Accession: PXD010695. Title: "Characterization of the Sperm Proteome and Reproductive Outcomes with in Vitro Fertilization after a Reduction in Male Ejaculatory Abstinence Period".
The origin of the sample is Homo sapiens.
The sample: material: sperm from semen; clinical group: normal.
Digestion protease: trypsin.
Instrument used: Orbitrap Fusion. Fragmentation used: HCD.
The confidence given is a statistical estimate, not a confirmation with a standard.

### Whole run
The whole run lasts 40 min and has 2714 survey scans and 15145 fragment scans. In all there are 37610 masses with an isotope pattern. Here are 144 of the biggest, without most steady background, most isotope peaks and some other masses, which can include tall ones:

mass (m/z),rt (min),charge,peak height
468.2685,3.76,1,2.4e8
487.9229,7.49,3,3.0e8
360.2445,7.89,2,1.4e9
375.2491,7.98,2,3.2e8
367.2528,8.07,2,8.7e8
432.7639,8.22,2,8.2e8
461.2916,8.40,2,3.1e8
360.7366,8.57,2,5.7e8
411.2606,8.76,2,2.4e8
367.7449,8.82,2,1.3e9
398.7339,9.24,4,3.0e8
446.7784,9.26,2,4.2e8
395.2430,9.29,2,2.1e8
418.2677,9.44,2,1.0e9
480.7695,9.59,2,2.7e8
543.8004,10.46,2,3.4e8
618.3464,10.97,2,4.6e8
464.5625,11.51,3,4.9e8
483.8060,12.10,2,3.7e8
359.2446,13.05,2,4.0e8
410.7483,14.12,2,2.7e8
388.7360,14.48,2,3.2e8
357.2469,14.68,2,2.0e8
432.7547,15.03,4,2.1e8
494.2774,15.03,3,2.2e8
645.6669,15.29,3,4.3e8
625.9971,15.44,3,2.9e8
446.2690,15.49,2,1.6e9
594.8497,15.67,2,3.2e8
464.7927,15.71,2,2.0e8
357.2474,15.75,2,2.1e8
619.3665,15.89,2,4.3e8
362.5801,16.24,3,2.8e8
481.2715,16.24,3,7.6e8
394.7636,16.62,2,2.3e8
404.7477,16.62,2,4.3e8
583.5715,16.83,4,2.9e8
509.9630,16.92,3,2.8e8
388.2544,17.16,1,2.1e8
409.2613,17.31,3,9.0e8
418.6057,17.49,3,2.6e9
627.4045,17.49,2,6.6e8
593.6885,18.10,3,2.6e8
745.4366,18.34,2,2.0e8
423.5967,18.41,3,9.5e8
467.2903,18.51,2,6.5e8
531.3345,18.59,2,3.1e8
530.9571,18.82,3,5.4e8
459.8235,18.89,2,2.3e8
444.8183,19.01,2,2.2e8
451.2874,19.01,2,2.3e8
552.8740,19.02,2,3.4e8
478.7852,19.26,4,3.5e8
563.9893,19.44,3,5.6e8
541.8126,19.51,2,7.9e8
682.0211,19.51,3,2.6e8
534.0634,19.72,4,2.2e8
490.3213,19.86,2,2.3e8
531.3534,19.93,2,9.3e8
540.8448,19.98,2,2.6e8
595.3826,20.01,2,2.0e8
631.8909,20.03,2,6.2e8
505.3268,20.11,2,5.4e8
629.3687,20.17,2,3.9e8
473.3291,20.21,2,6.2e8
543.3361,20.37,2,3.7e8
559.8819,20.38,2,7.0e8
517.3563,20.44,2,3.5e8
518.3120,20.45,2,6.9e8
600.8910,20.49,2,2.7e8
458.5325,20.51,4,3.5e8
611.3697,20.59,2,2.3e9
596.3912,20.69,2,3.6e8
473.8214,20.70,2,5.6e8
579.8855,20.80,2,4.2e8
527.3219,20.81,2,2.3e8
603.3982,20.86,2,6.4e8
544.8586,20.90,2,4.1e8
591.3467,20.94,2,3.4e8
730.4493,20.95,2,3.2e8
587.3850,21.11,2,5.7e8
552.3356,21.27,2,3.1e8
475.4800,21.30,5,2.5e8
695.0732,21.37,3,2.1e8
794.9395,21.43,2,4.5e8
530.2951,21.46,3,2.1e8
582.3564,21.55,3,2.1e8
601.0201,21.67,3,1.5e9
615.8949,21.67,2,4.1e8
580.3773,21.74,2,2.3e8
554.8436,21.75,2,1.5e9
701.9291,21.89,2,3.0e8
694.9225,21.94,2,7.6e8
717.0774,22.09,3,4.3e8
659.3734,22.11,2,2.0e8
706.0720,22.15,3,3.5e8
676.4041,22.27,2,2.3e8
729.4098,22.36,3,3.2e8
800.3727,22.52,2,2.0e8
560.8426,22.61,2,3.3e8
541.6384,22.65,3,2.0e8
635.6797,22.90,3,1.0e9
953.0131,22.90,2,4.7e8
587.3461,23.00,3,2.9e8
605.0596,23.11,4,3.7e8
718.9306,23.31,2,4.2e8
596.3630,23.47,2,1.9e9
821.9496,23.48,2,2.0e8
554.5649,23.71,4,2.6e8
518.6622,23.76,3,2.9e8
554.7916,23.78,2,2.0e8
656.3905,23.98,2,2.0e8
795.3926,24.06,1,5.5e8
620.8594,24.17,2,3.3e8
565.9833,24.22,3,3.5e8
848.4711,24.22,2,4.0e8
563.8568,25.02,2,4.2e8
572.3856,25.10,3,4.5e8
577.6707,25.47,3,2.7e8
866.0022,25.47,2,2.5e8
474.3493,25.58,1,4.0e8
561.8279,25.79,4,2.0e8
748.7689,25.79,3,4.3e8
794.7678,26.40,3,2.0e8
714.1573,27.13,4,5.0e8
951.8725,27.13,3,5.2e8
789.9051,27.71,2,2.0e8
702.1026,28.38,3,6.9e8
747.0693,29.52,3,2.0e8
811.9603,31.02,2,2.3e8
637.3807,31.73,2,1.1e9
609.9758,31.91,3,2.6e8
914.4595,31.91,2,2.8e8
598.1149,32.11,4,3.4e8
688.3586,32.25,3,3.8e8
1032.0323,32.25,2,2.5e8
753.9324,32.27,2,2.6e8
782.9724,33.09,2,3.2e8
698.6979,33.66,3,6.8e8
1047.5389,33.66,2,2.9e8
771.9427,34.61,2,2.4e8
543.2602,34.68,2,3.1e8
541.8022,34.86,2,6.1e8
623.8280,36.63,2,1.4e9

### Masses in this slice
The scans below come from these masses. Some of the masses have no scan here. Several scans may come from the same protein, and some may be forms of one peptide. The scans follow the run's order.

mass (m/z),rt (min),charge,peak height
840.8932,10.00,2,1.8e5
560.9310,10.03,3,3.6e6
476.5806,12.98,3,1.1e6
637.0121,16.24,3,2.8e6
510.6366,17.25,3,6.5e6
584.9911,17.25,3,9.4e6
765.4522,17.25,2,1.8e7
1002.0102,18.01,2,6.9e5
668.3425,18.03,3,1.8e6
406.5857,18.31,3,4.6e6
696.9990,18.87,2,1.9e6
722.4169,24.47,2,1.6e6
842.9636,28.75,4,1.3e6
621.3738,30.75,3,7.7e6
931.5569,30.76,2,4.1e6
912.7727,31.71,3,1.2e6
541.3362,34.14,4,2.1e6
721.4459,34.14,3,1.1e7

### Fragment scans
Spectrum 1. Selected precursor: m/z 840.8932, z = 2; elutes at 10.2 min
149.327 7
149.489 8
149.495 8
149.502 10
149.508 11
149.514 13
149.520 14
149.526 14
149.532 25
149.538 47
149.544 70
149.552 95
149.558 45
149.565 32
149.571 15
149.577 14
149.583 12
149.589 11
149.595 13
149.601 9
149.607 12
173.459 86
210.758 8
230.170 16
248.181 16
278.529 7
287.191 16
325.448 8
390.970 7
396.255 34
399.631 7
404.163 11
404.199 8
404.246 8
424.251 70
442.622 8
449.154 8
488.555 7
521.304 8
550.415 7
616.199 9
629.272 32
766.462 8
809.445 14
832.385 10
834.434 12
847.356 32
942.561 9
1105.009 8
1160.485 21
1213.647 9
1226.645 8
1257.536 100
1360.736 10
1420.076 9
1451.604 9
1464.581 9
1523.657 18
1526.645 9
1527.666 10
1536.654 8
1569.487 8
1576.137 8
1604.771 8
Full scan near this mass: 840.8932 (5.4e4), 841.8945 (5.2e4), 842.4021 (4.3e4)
Labelled peaks: 847.356 y7, 1160.485 y10 +PSE, 1257.536 y11 +P, 629.272 y11^2+, 287.191 b1 +(+229.16)-G, 424.251 b2 +H, 521.304 b3 +P, 834.434 b6 +PSE, 396.255 a2, 832.385 parent-NH3^2+, 230.170 intact tag
What it could be:
1. (+229.16)-GHPPSEPC(+57.02)GTPC(+57.02)R (confidence 0.90)

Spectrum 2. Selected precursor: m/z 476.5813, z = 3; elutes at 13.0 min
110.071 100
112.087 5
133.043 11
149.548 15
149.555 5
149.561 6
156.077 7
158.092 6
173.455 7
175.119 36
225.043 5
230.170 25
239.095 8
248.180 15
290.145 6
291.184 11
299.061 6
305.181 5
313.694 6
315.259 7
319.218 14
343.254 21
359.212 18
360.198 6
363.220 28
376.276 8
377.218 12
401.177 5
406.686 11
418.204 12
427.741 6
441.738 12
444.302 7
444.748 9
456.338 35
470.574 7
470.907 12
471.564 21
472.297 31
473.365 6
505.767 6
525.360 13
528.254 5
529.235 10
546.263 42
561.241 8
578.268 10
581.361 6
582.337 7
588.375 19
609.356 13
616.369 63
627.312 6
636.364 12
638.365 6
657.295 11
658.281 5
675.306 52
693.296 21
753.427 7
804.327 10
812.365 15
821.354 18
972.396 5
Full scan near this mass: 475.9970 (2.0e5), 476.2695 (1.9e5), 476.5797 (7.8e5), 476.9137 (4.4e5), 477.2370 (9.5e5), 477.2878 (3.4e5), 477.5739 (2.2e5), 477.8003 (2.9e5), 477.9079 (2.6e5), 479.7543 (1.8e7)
Labelled peaks: 175.119 y1 +R, 290.145 y2 +D, 418.204 y3 +Q, 546.263 y4 +Q, 675.306 y5 +E, 812.365 y6 +H, 406.686 y6^2+, 972.396 y7 +C(+57.02), 343.254 b1 +(+229.16)-I, 456.338 b2 +L, 616.369 b3 +C(+57.02), 753.427 b4 +H, 377.218 b4^2+, 441.738 b5^2+ +E, 505.767 b6^2+ +Q, 627.312 b8^2+ +QD, 158.092 y1-NH3, 401.177 y3-NH3, 528.254 y4-H2O, 529.235 y4-NH3, 657.295 y5-H2O, 658.281 y5-NH3, 315.259 a1, 588.375 a3, 470.574 parent-H2O^3+, 470.907 parent-NH3^3+, 110.071 H immonium, 112.087 R-NH3 immonium, 133.043 C(cam) immonium, 230.170 intact tag
What it could be:
1. (+229.16)-ILC(+57.02)HEQQDR (confidence 0.99)

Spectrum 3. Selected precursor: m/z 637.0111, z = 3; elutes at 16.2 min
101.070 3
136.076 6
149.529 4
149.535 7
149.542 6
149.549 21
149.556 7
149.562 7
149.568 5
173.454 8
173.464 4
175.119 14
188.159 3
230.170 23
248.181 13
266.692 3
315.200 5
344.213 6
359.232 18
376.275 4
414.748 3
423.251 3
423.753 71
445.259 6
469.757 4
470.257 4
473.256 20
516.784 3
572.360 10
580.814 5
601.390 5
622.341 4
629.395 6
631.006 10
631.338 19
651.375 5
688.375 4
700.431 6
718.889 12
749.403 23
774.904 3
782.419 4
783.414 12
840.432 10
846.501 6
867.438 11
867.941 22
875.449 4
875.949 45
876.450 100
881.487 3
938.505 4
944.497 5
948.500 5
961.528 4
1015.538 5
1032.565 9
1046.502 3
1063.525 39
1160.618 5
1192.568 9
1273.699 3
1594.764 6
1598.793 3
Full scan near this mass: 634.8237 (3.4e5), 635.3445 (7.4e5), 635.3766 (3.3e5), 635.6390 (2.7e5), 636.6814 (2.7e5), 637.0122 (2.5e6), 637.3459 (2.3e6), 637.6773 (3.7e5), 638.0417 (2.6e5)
Labelled peaks: 175.119 y1 +R, 266.692 y2^2+ +K(+229.16), 359.232 y4^2+ +AN, 846.501 y5 +E, 423.753 y5^2+, 961.528 y6 +D, 1032.565 y7 +A, 516.784 y7^2+, 1160.618 y8 +Q, 580.814 y8^2+, 1273.699 y9 +L, 718.889 y10^2+ +Y, 783.414 y11^2+ +E, 344.213 b1 +(+229.16)-N, 473.256 b2 +E, 749.403 b4 +YL, 948.500 b6 +QA, 1063.525 b7 +D, 1192.568 b8 +E, 629.395 y3-NH3, 315.200 y3-NH3^2+, 700.431 y4-NH3, 414.748 y5-H2O^2+, 944.497 y6-NH3, 1015.538 y7-NH3, 774.904 y11-NH3^2+, 1046.502 b7-NH3, 445.259 a2, 631.006 parent-H2O^3+, 631.338 parent-NH3^3+, 101.070 Q immonium, 136.076 Y immonium, 230.170 intact tag
What it could be:
1. (+229.16)-NEYLQADEANK(+229.16)R (confidence 0.99)

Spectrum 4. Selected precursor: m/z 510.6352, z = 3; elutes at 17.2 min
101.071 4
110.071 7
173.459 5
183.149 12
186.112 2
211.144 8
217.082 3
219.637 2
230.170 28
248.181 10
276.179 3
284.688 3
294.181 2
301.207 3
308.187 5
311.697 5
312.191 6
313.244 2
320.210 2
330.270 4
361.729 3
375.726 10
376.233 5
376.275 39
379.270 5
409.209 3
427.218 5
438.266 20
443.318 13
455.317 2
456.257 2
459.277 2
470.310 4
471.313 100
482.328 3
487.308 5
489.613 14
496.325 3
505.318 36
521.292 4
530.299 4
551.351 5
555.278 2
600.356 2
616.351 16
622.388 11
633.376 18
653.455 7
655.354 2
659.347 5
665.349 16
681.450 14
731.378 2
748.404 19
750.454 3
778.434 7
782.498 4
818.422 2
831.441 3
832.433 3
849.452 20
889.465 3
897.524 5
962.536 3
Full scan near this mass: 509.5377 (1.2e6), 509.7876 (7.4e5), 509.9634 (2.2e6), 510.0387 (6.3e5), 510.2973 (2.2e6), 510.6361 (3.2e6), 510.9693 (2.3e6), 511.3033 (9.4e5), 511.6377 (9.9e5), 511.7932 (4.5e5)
Labelled peaks: 376.275 y1 +K(+229.16), 505.318 y2 +E, 633.376 y3 +Q, 748.404 y4 +D, 849.452 y5 +T, 962.536 y6 +L, 530.299 y7^2+ +P, 471.313 b2 +(+42.01)-AK(+229.16), 284.688 b3^2+ +P, 681.450 b4 +L, 782.498 b5 +T, 897.524 b6 +D, 487.308 y2-H2O, 616.351 y3-NH3, 308.187 y3-H2O^2+, 731.378 y4-NH3, 831.441 y5-H2O, 832.433 y5-NH3, 521.292 y7-H2O^2+, 443.318 a2, 653.455 a4, 183.149 internal-PL-CO, 211.144 internal-PL, 217.082 internal-TD, 294.181 internal-PLT-H2O, 312.191 internal-PLT, 427.218 internal-PLTD, 455.317 internal-K(+229.16)P, 555.278 internal-PLTDQ, 101.071 Q immonium, 230.170 intact tag
What it could be:
1. (+42.01)-AK(+229.16)PLTDQEK(+229.16) (confidence 0.99)
Probably mixed in: (+229.16)-AHIAQLC(+57.02)EK(+229.16) (3+), giving 438.266 b2, 551.351 b3, 622.388 b4, 665.349 y3, 778.434 y4

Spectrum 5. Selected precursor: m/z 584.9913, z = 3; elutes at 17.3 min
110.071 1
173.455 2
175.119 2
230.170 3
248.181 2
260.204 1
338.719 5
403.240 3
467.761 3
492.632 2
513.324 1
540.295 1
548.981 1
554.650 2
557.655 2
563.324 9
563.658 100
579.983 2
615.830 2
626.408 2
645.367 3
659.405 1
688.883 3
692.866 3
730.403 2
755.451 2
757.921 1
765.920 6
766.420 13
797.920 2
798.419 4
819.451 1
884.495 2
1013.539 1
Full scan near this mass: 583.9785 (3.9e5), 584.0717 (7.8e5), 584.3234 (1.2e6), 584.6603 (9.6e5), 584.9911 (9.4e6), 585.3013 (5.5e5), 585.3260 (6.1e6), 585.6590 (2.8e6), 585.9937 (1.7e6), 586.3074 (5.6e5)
Labelled peaks: 175.119 y1 +R, 338.719 y4^2+ +GSK(+229.16), 403.240 y5^2+ +E, 467.761 y6^2+ +E, 645.367 y9^2+ +LIE, 688.883 y10^2+ +S, 819.451 b5, 659.405 y4-NH3, 513.324 b3-CH4SO, 626.408 b4-CH4SO, 755.451 b5-CH4SO, 884.495 b6-CH4SO, 1013.539 b7-CH4SO, 563.658 parent-CH4SO^3+, 230.170 intact tag
What it could be:
1. (+229.16)-M(+15.99)SLIEEEGSK(+229.16)R (confidence 0.90)

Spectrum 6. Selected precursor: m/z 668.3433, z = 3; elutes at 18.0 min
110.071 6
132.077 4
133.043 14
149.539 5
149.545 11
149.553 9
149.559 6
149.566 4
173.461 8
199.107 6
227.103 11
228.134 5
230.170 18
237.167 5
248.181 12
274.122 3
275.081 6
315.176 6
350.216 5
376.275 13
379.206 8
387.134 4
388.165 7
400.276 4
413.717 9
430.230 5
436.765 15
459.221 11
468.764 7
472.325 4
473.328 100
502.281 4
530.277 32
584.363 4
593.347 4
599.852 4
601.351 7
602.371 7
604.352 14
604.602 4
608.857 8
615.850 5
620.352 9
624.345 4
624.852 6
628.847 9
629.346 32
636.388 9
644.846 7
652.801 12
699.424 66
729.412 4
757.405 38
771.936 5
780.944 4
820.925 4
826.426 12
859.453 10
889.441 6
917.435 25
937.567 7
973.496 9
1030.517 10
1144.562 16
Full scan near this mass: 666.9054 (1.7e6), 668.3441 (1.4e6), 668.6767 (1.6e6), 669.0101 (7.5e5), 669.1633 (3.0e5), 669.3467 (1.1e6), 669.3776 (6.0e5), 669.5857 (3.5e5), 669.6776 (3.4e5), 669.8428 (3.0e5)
Labelled peaks: 376.275 y1 +K(+229.16), 473.328 y2 +P, 237.167 y2^2+, 602.371 y3 +E, 699.424 y4 +P, 350.216 y4^2+, 859.453 y5 +C(+57.02), 430.230 y5^2+, 973.496 y6 +N, 530.277 b3 +(+229.16)-DGQ, 629.346 b4 +V, 757.405 b5 +Q, 917.435 b6 +C(+57.02), 1030.517 b7 +L, 1144.562 b8 +N, 584.363 y3-H2O, 502.281 a3, 601.351 a4, 729.412 a5, 889.441 a6, 199.107 internal-PE-CO, 227.103 internal-PE, 228.134 internal-QV, 274.122 internal-C(+57.02)L, 275.081 internal-NC(+57.02), 387.134 internal-C(+57.02)PE, 388.165 internal-VQC(+57.02), 133.043 C(cam) immonium, 230.170 intact tag
What it could be:
1. (+229.16)-DGQVQC(+57.02)LNC(+57.02)PEPK(+229.16) (confidence 0.99)

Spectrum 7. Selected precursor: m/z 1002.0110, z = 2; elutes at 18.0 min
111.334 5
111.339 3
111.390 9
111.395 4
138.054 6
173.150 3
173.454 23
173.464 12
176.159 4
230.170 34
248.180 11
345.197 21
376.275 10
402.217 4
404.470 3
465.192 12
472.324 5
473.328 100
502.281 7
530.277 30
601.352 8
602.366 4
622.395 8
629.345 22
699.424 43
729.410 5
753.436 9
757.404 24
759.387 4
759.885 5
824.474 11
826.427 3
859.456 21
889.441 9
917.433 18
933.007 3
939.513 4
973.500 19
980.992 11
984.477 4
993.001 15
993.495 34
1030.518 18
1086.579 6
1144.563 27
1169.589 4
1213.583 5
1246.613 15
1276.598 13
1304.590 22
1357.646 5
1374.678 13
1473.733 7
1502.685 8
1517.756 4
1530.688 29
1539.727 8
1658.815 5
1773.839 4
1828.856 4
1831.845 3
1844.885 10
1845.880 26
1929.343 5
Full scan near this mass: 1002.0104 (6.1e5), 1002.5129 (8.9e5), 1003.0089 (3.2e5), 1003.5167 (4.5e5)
Same neutral mass as scan 6, in a different charge state and at about the same time. Recurring here: that scan's b7, b8, y1, y2, y3, y4, y5 and y6.
Labelled peaks: 376.275 y1 +K(+229.16), 473.328 y2 +P, 602.366 y3 +E, 699.424 y4 +P, 859.456 y5 +C(+57.02), 973.500 y6 +N, 1086.579 y7 +L, 1246.613 y8 +C(+57.02), 1374.678 y9 +Q, 1473.733 y10 +V, 1658.815 y12 +GQ, 345.197 b1 +(+229.16)-D, 402.217 b2 +G, 530.277 b3 +Q, 629.345 b4 +V, 757.404 b5 +Q, 917.433 b6 +C(+57.02), 1030.518 b7 +L, 1144.563 b8 +N, 1304.590 b9 +C(+57.02), 1530.688 b11 +PE, 1357.646 y9-NH3, 502.281 a3, 601.352 a4, 729.410 a5, 889.441 a6, 1276.598 a9, 1502.685 a11, 993.001 parent-H2O^2+, 993.495 parent-NH3^2+, 230.170 intact tag
What it could be:
1. (+229.16)-DGQVQC(+57.02)LNC(+57.02)PEPK(+229.16) (confidence 0.99)

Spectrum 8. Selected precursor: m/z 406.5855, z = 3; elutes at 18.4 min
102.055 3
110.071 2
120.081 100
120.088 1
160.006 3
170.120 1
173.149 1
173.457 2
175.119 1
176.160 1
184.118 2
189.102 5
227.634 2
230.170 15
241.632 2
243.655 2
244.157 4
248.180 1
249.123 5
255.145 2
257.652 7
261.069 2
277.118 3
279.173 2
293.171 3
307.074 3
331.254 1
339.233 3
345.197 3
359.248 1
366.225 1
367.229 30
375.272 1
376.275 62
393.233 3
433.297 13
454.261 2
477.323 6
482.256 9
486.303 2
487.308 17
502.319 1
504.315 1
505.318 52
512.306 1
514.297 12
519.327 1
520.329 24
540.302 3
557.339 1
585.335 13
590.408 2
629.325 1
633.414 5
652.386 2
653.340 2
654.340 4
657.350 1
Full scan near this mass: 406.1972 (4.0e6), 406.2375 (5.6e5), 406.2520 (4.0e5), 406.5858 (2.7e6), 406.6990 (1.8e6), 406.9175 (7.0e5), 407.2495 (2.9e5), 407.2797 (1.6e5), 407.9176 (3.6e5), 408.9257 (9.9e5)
Labelled peaks: 376.275 y1 +K(+229.16), 433.297 y2 +G, 520.329 y3 +S, 633.414 y4 +L, 367.229 b1 +(+229.16)-H, 184.118 b1^2+, 514.297 b2 +F, 257.652 b2^2+, 585.335 b3 +A, 293.171 b3^2+, 393.233 b5^2+ +LS, 359.248 y1-NH3, 502.319 y3-H2O, 339.233 a1, 486.303 a2, 557.339 a3, 110.071 H immonium, 120.081 F immonium, 230.170 intact tag
What it could be:
1. (+229.16)-HFALSGK(+229.16) (confidence 0.99)

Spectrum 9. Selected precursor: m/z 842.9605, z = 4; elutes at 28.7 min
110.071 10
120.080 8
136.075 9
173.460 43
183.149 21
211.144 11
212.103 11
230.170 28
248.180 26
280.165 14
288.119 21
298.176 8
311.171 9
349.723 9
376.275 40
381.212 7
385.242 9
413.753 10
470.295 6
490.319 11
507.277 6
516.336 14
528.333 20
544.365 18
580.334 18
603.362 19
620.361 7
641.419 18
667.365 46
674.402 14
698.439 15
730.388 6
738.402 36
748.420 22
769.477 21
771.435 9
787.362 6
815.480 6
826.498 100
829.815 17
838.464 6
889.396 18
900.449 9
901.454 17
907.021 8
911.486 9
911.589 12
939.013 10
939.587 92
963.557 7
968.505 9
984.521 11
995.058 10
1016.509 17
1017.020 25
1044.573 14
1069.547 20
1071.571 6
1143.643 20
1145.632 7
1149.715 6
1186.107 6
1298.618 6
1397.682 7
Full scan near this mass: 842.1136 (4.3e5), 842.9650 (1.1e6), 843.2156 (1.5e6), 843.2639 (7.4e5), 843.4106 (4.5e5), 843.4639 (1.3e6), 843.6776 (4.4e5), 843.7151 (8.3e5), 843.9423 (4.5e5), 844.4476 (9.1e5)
Labelled peaks: 376.275 y1 +K(+229.16), 580.334 y3 +GM(+15.99), 667.365 y4 +S, 738.402 y5 +A, 889.396 y6 +C(+47.98), 730.388 y9^2+ +NK(+229.16)V, 1016.509 y14^2+, 528.333 b3 +(+229.16)-QAV, 641.419 b4 +L, 698.439 b5 +G, 769.477 b6 +A, 826.498 b7 +G, 939.587 b8 +L, 1149.715 b10 +PI, 516.336 y3-CH4SO, 674.402 y5-CH4SO, 984.521 y14-CH4SO^2+, 911.589 a8, 838.464 parent-H2O^4+, 183.149 internal-LP-CO, 211.144 internal-LP, 280.165 internal-PIS-H2O, 298.176 internal-PIS, 230.170 intact tag, 1017.020 y14^2+ 13C
What it could be:
1. (+229.16)-QAVLGAGLPISTPC(+57.02)TTINK(+229.16)VC(+47.98)ASGM(+15.99)K(+229.16) (confidence 0.90)

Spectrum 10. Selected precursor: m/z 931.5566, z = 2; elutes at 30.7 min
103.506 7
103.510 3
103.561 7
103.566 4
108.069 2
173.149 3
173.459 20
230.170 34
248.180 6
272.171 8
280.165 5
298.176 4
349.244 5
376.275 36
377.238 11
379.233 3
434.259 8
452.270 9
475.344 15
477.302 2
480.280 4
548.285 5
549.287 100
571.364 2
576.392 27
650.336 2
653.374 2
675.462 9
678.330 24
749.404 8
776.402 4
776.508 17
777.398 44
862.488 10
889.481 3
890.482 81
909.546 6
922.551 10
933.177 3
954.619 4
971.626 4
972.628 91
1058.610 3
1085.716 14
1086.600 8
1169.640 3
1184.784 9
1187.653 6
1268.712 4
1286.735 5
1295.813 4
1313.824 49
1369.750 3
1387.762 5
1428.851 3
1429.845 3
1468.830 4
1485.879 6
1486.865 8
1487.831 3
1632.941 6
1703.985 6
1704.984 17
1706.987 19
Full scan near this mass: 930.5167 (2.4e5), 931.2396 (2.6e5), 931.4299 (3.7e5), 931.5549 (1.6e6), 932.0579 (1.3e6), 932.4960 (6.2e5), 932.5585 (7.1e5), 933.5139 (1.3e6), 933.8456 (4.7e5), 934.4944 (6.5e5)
Labelled peaks: 376.275 y1 +K(+229.16), 475.344 y2 +V, 576.392 y3 +T, 675.462 y4 +V, 776.508 y5 +T, 972.628 y7 +PV, 1085.716 y8 +I, 1184.784 y9 +V, 1313.824 y10 +E, 1428.851 y11 +N(+0.98), 1485.879 y12 +G, 377.238 b1 +(+229.16)-F, 434.259 b2 +G, 549.287 b3 +N(+0.98), 678.330 b4 +E, 777.398 b5 +V, 890.482 b6 +I, 1086.600 b8 +PV, 1187.653 b9 +T, 1387.762 b11 +VT, 954.619 y7-H2O, 1295.813 y10-H2O, 1169.640 b9-H2O, 1268.712 b10-H2O, 1369.750 b11-H2O, 1468.830 b12-H2O, 349.244 a1, 650.336 a4, 749.404 a5, 862.488 a6, 1058.610 a8, 922.551 parent-H2O^2+, 280.165 internal-PVT-H2O, 298.176 internal-PVT, 230.170 intact tag, 1429.845 y11 13C
What it could be:
1. (+229.16)-FGN(+0.98)EVIPVTVTVK(+229.16) (confidence 0.99)

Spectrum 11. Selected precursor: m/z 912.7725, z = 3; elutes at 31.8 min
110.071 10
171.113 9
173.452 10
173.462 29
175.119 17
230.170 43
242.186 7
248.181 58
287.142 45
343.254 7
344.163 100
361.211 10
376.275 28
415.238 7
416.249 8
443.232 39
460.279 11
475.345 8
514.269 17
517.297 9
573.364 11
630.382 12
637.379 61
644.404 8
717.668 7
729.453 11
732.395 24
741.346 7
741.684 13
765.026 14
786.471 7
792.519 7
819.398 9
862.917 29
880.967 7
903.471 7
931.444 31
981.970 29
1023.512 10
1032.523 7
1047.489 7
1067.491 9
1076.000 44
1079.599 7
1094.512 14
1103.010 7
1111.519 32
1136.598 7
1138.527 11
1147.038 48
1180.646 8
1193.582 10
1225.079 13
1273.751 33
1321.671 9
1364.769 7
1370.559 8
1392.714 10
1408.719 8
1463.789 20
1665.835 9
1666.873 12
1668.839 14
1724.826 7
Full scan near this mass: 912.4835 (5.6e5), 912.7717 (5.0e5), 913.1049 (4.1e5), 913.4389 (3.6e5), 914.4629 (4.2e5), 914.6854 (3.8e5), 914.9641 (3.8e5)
Labelled peaks: no assignments
What it could be: no peptide assigned

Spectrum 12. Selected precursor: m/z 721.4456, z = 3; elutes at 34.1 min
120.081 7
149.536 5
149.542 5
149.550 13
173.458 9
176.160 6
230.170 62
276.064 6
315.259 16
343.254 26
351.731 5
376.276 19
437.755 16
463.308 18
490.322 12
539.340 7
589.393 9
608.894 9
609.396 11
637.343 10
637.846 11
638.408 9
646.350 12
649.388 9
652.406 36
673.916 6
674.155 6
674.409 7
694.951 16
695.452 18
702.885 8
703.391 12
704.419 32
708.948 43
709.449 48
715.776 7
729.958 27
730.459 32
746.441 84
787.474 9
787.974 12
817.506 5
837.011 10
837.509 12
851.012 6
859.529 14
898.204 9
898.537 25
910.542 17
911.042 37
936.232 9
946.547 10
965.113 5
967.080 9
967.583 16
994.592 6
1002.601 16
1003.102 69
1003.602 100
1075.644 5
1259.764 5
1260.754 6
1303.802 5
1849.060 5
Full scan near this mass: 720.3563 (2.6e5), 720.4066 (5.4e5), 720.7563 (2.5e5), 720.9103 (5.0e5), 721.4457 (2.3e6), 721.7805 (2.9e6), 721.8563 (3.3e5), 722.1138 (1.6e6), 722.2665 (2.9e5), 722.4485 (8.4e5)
Labelled peaks: 376.276 y1 +K(+229.16), 463.308 y2 +S, 649.388 y3 +W, 746.441 y4 +P, 859.529 y5 +L, 608.894 y6^2+ +K(+229.16), 729.958 y8^2+ +IE, 787.474 y9^2+ +D, 837.011 y10^2+ +V, 910.542 y11^2+ +F, 343.254 b1 +(+229.16)-I, 490.322 b2 +F, 589.393 b3 +V, 704.419 b4 +D, 817.506 b5 +I, 946.547 b6 +E, 1303.802 b7 +K(+229.16), 652.406 b7^2+, 708.948 b8^2+ +L, 315.259 a1, 715.776 parent-NH3^3+, 120.081 F immonium, 230.170 intact tag, 609.396 y6^2+ 13C, 709.449 b8^2+ 13C, 730.459 y8^2+ 13C, 787.974 y9^2+ 13C, 837.509 y10^2+ 13C, 911.042 y11^2+ 13C
What it could be:
1. (+229.16)-IFVDIEK(+229.16)LPWSK(+229.16) (confidence 0.99)

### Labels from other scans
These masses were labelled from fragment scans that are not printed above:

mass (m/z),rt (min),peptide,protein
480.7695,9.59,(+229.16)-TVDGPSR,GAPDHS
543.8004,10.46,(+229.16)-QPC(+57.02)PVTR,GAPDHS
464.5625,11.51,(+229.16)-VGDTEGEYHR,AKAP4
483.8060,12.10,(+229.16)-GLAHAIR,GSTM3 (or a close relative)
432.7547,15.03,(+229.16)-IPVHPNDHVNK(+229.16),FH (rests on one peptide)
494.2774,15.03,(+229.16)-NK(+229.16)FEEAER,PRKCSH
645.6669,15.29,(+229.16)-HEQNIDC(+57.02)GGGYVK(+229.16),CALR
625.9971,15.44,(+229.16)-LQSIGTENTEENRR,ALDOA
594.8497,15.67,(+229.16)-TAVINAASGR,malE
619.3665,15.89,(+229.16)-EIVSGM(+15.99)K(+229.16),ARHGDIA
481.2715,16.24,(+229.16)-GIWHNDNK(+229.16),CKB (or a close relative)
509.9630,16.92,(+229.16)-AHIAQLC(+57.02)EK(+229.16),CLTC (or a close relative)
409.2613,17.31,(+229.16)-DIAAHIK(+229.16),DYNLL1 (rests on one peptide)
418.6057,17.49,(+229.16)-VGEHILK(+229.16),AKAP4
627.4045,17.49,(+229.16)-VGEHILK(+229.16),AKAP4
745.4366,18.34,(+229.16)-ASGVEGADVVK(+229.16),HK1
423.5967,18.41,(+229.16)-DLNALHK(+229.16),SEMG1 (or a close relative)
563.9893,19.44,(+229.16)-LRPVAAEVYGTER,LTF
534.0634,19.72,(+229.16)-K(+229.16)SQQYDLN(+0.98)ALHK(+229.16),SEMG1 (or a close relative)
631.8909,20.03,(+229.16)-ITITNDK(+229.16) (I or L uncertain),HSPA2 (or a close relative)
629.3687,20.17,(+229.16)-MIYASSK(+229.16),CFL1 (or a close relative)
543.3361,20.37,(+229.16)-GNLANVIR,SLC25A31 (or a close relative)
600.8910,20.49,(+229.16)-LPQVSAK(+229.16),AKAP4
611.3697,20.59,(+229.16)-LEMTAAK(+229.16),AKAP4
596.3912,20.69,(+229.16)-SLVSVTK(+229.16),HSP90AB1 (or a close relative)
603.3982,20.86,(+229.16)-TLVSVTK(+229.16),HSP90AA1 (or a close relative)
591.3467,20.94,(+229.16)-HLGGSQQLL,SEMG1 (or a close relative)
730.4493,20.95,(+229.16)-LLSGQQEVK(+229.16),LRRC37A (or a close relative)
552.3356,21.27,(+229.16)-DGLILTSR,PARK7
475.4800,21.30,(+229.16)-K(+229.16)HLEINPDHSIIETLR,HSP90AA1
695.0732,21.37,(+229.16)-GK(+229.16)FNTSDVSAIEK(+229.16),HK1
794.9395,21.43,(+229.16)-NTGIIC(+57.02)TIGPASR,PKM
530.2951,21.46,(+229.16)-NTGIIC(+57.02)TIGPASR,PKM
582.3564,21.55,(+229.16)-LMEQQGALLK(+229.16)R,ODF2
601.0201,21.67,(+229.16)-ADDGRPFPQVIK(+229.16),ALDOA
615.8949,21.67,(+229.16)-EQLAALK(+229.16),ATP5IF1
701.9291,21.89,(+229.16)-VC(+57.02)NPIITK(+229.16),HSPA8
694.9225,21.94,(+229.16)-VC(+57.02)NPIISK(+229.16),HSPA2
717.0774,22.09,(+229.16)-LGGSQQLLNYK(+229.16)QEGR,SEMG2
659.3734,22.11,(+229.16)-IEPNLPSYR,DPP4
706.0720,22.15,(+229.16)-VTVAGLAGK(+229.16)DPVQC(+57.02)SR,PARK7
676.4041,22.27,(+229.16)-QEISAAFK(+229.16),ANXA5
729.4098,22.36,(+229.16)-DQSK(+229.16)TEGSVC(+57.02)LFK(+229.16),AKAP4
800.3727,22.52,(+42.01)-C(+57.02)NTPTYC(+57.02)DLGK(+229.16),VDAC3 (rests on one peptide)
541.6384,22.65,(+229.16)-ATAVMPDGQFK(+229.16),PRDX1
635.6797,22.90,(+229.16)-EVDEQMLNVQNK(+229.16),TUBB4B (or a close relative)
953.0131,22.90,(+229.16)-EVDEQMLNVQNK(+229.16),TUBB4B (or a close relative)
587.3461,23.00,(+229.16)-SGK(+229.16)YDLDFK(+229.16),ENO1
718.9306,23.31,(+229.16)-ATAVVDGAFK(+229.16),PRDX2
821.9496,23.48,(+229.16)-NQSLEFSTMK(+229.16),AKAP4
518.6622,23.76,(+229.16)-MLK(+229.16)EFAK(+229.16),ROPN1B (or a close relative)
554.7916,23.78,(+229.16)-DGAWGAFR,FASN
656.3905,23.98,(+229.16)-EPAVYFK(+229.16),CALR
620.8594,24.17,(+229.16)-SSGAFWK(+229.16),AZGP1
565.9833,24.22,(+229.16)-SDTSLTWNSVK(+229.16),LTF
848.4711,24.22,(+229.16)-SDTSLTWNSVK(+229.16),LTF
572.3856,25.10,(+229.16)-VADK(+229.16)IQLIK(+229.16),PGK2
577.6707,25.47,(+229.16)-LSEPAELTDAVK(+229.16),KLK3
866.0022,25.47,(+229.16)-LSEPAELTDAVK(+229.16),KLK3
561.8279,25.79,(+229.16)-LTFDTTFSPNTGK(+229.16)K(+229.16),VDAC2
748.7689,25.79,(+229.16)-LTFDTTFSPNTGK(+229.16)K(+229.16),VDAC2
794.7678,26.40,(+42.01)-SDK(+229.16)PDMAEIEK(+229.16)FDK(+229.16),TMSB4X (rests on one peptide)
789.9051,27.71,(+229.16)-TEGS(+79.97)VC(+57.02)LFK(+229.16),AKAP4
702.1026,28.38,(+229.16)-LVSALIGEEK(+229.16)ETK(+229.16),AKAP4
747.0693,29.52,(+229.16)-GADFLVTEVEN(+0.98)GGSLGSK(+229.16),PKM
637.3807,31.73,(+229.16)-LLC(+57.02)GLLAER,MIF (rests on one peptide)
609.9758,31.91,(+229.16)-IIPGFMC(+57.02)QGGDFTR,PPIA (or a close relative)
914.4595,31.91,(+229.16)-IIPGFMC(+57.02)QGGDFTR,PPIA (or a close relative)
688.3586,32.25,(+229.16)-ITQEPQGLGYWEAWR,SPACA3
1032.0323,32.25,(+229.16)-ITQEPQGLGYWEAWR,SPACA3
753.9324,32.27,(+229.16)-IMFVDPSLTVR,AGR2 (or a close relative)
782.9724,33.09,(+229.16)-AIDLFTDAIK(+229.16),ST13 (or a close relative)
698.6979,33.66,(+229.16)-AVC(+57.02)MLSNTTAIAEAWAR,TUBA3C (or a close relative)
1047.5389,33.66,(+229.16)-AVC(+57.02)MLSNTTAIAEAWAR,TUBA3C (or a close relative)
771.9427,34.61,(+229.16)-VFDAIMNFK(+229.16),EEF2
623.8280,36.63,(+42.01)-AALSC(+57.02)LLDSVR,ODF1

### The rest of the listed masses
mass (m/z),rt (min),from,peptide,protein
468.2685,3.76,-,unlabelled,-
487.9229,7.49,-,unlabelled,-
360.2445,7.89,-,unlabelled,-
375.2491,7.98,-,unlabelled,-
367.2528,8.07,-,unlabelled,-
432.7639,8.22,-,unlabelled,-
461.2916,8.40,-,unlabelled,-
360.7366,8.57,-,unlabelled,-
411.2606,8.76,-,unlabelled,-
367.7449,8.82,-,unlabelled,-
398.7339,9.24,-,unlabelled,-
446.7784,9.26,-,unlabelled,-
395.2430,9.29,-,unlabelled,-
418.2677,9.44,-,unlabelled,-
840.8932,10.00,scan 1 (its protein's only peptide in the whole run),(+229.16)-GHPPSEPC(+57.02)GTPC(+57.02)R,SMPD1 (rests on one peptide)
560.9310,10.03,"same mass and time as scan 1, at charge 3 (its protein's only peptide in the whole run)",(+229.16)-GHPPSEPC(+57.02)GTPC(+57.02)R,SMPD1 (rests on one peptide)
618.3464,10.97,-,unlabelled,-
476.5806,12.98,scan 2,(+229.16)-ILC(+57.02)HEQQDR,STK16
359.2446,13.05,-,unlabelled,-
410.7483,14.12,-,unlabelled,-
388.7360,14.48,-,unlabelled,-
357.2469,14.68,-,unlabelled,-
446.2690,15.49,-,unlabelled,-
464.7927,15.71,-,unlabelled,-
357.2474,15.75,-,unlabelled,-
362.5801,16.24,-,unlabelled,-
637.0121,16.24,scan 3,(+229.16)-NEYLQADEANK(+229.16)R,RNF14
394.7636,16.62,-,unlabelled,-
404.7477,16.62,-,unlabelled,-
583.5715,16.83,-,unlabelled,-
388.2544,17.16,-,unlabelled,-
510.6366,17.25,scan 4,(+42.01)-AK(+229.16)PLTDQEK(+229.16),PYGL
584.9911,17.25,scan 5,(+229.16)-M(+15.99)SLIEEEGSK(+229.16)R,PYGL
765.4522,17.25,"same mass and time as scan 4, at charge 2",(+42.01)-AK(+229.16)PLTDQEK(+229.16),PYGL
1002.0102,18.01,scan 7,(+229.16)-DGQVQC(+57.02)LNC(+57.02)PEPK(+229.16),RNF14
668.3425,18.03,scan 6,(+229.16)-DGQVQC(+57.02)LNC(+57.02)PEPK(+229.16),RNF14
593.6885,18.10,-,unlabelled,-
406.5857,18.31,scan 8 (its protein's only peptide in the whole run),(+229.16)-HFALSGK(+229.16),SRPK2 (rests on one peptide)
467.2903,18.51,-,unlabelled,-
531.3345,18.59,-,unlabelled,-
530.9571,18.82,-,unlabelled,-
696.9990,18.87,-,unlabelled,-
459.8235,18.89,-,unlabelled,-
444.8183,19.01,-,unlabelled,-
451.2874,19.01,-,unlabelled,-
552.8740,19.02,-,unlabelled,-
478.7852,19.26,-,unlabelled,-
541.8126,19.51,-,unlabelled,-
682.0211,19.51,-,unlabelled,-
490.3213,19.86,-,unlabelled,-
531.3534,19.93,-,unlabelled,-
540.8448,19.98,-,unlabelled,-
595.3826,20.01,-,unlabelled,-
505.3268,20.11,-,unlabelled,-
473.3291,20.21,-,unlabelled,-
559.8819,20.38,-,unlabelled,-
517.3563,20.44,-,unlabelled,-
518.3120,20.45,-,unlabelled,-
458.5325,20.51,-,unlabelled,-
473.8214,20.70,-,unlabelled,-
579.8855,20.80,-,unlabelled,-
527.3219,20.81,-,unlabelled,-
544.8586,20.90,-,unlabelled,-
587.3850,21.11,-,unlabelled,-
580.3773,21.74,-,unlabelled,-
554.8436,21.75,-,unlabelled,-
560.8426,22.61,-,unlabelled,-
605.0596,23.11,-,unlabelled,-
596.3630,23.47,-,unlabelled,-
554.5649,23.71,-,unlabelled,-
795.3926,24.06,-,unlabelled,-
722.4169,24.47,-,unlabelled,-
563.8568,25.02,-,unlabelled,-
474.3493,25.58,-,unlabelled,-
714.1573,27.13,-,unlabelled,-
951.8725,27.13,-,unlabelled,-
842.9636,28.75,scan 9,(+229.16)-QAVLGAGLPISTPC(+57.02)TTINK(+229.16)VC(+47.98)ASGM(+15.99)K(+229.16),ACAT1
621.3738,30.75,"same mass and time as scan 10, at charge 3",(+229.16)-FGN(+0.98)EVIPVTVTVK(+229.16),ACAT1
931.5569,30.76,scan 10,(+229.16)-FGN(+0.98)EVIPVTVTVK(+229.16),ACAT1
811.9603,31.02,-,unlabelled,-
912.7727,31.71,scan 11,unlabelled,-
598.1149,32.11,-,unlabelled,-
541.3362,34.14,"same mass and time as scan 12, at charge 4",(+229.16)-IFVDIEK(+229.16)LPWSK(+229.16),PYGL
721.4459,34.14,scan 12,(+229.16)-IFVDIEK(+229.16)LPWSK(+229.16),PYGL
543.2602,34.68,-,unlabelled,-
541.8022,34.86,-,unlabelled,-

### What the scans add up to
- Scans 3, 6 and 7: 2 peptides of E3 ubiquitin-protein ligase RNF14 (RNF14, Q9UBS8). These scans cover residues 257-269 and 362-373 of its 474 residues.
- Scans 4, 5 and 12: 3 peptides of Glycogen phosphorylase, liver form (PYGL, P06737). These scans cover residues 2-10, 353-364 and 429-439 of its 847 residues.
- Scans 9 and 10: 2 peptides of Acetyl-CoA acetyltransferase, mitochondrial (ACAT1, P24752). These scans cover residues 106-131 and 231-243 of its 427 residues.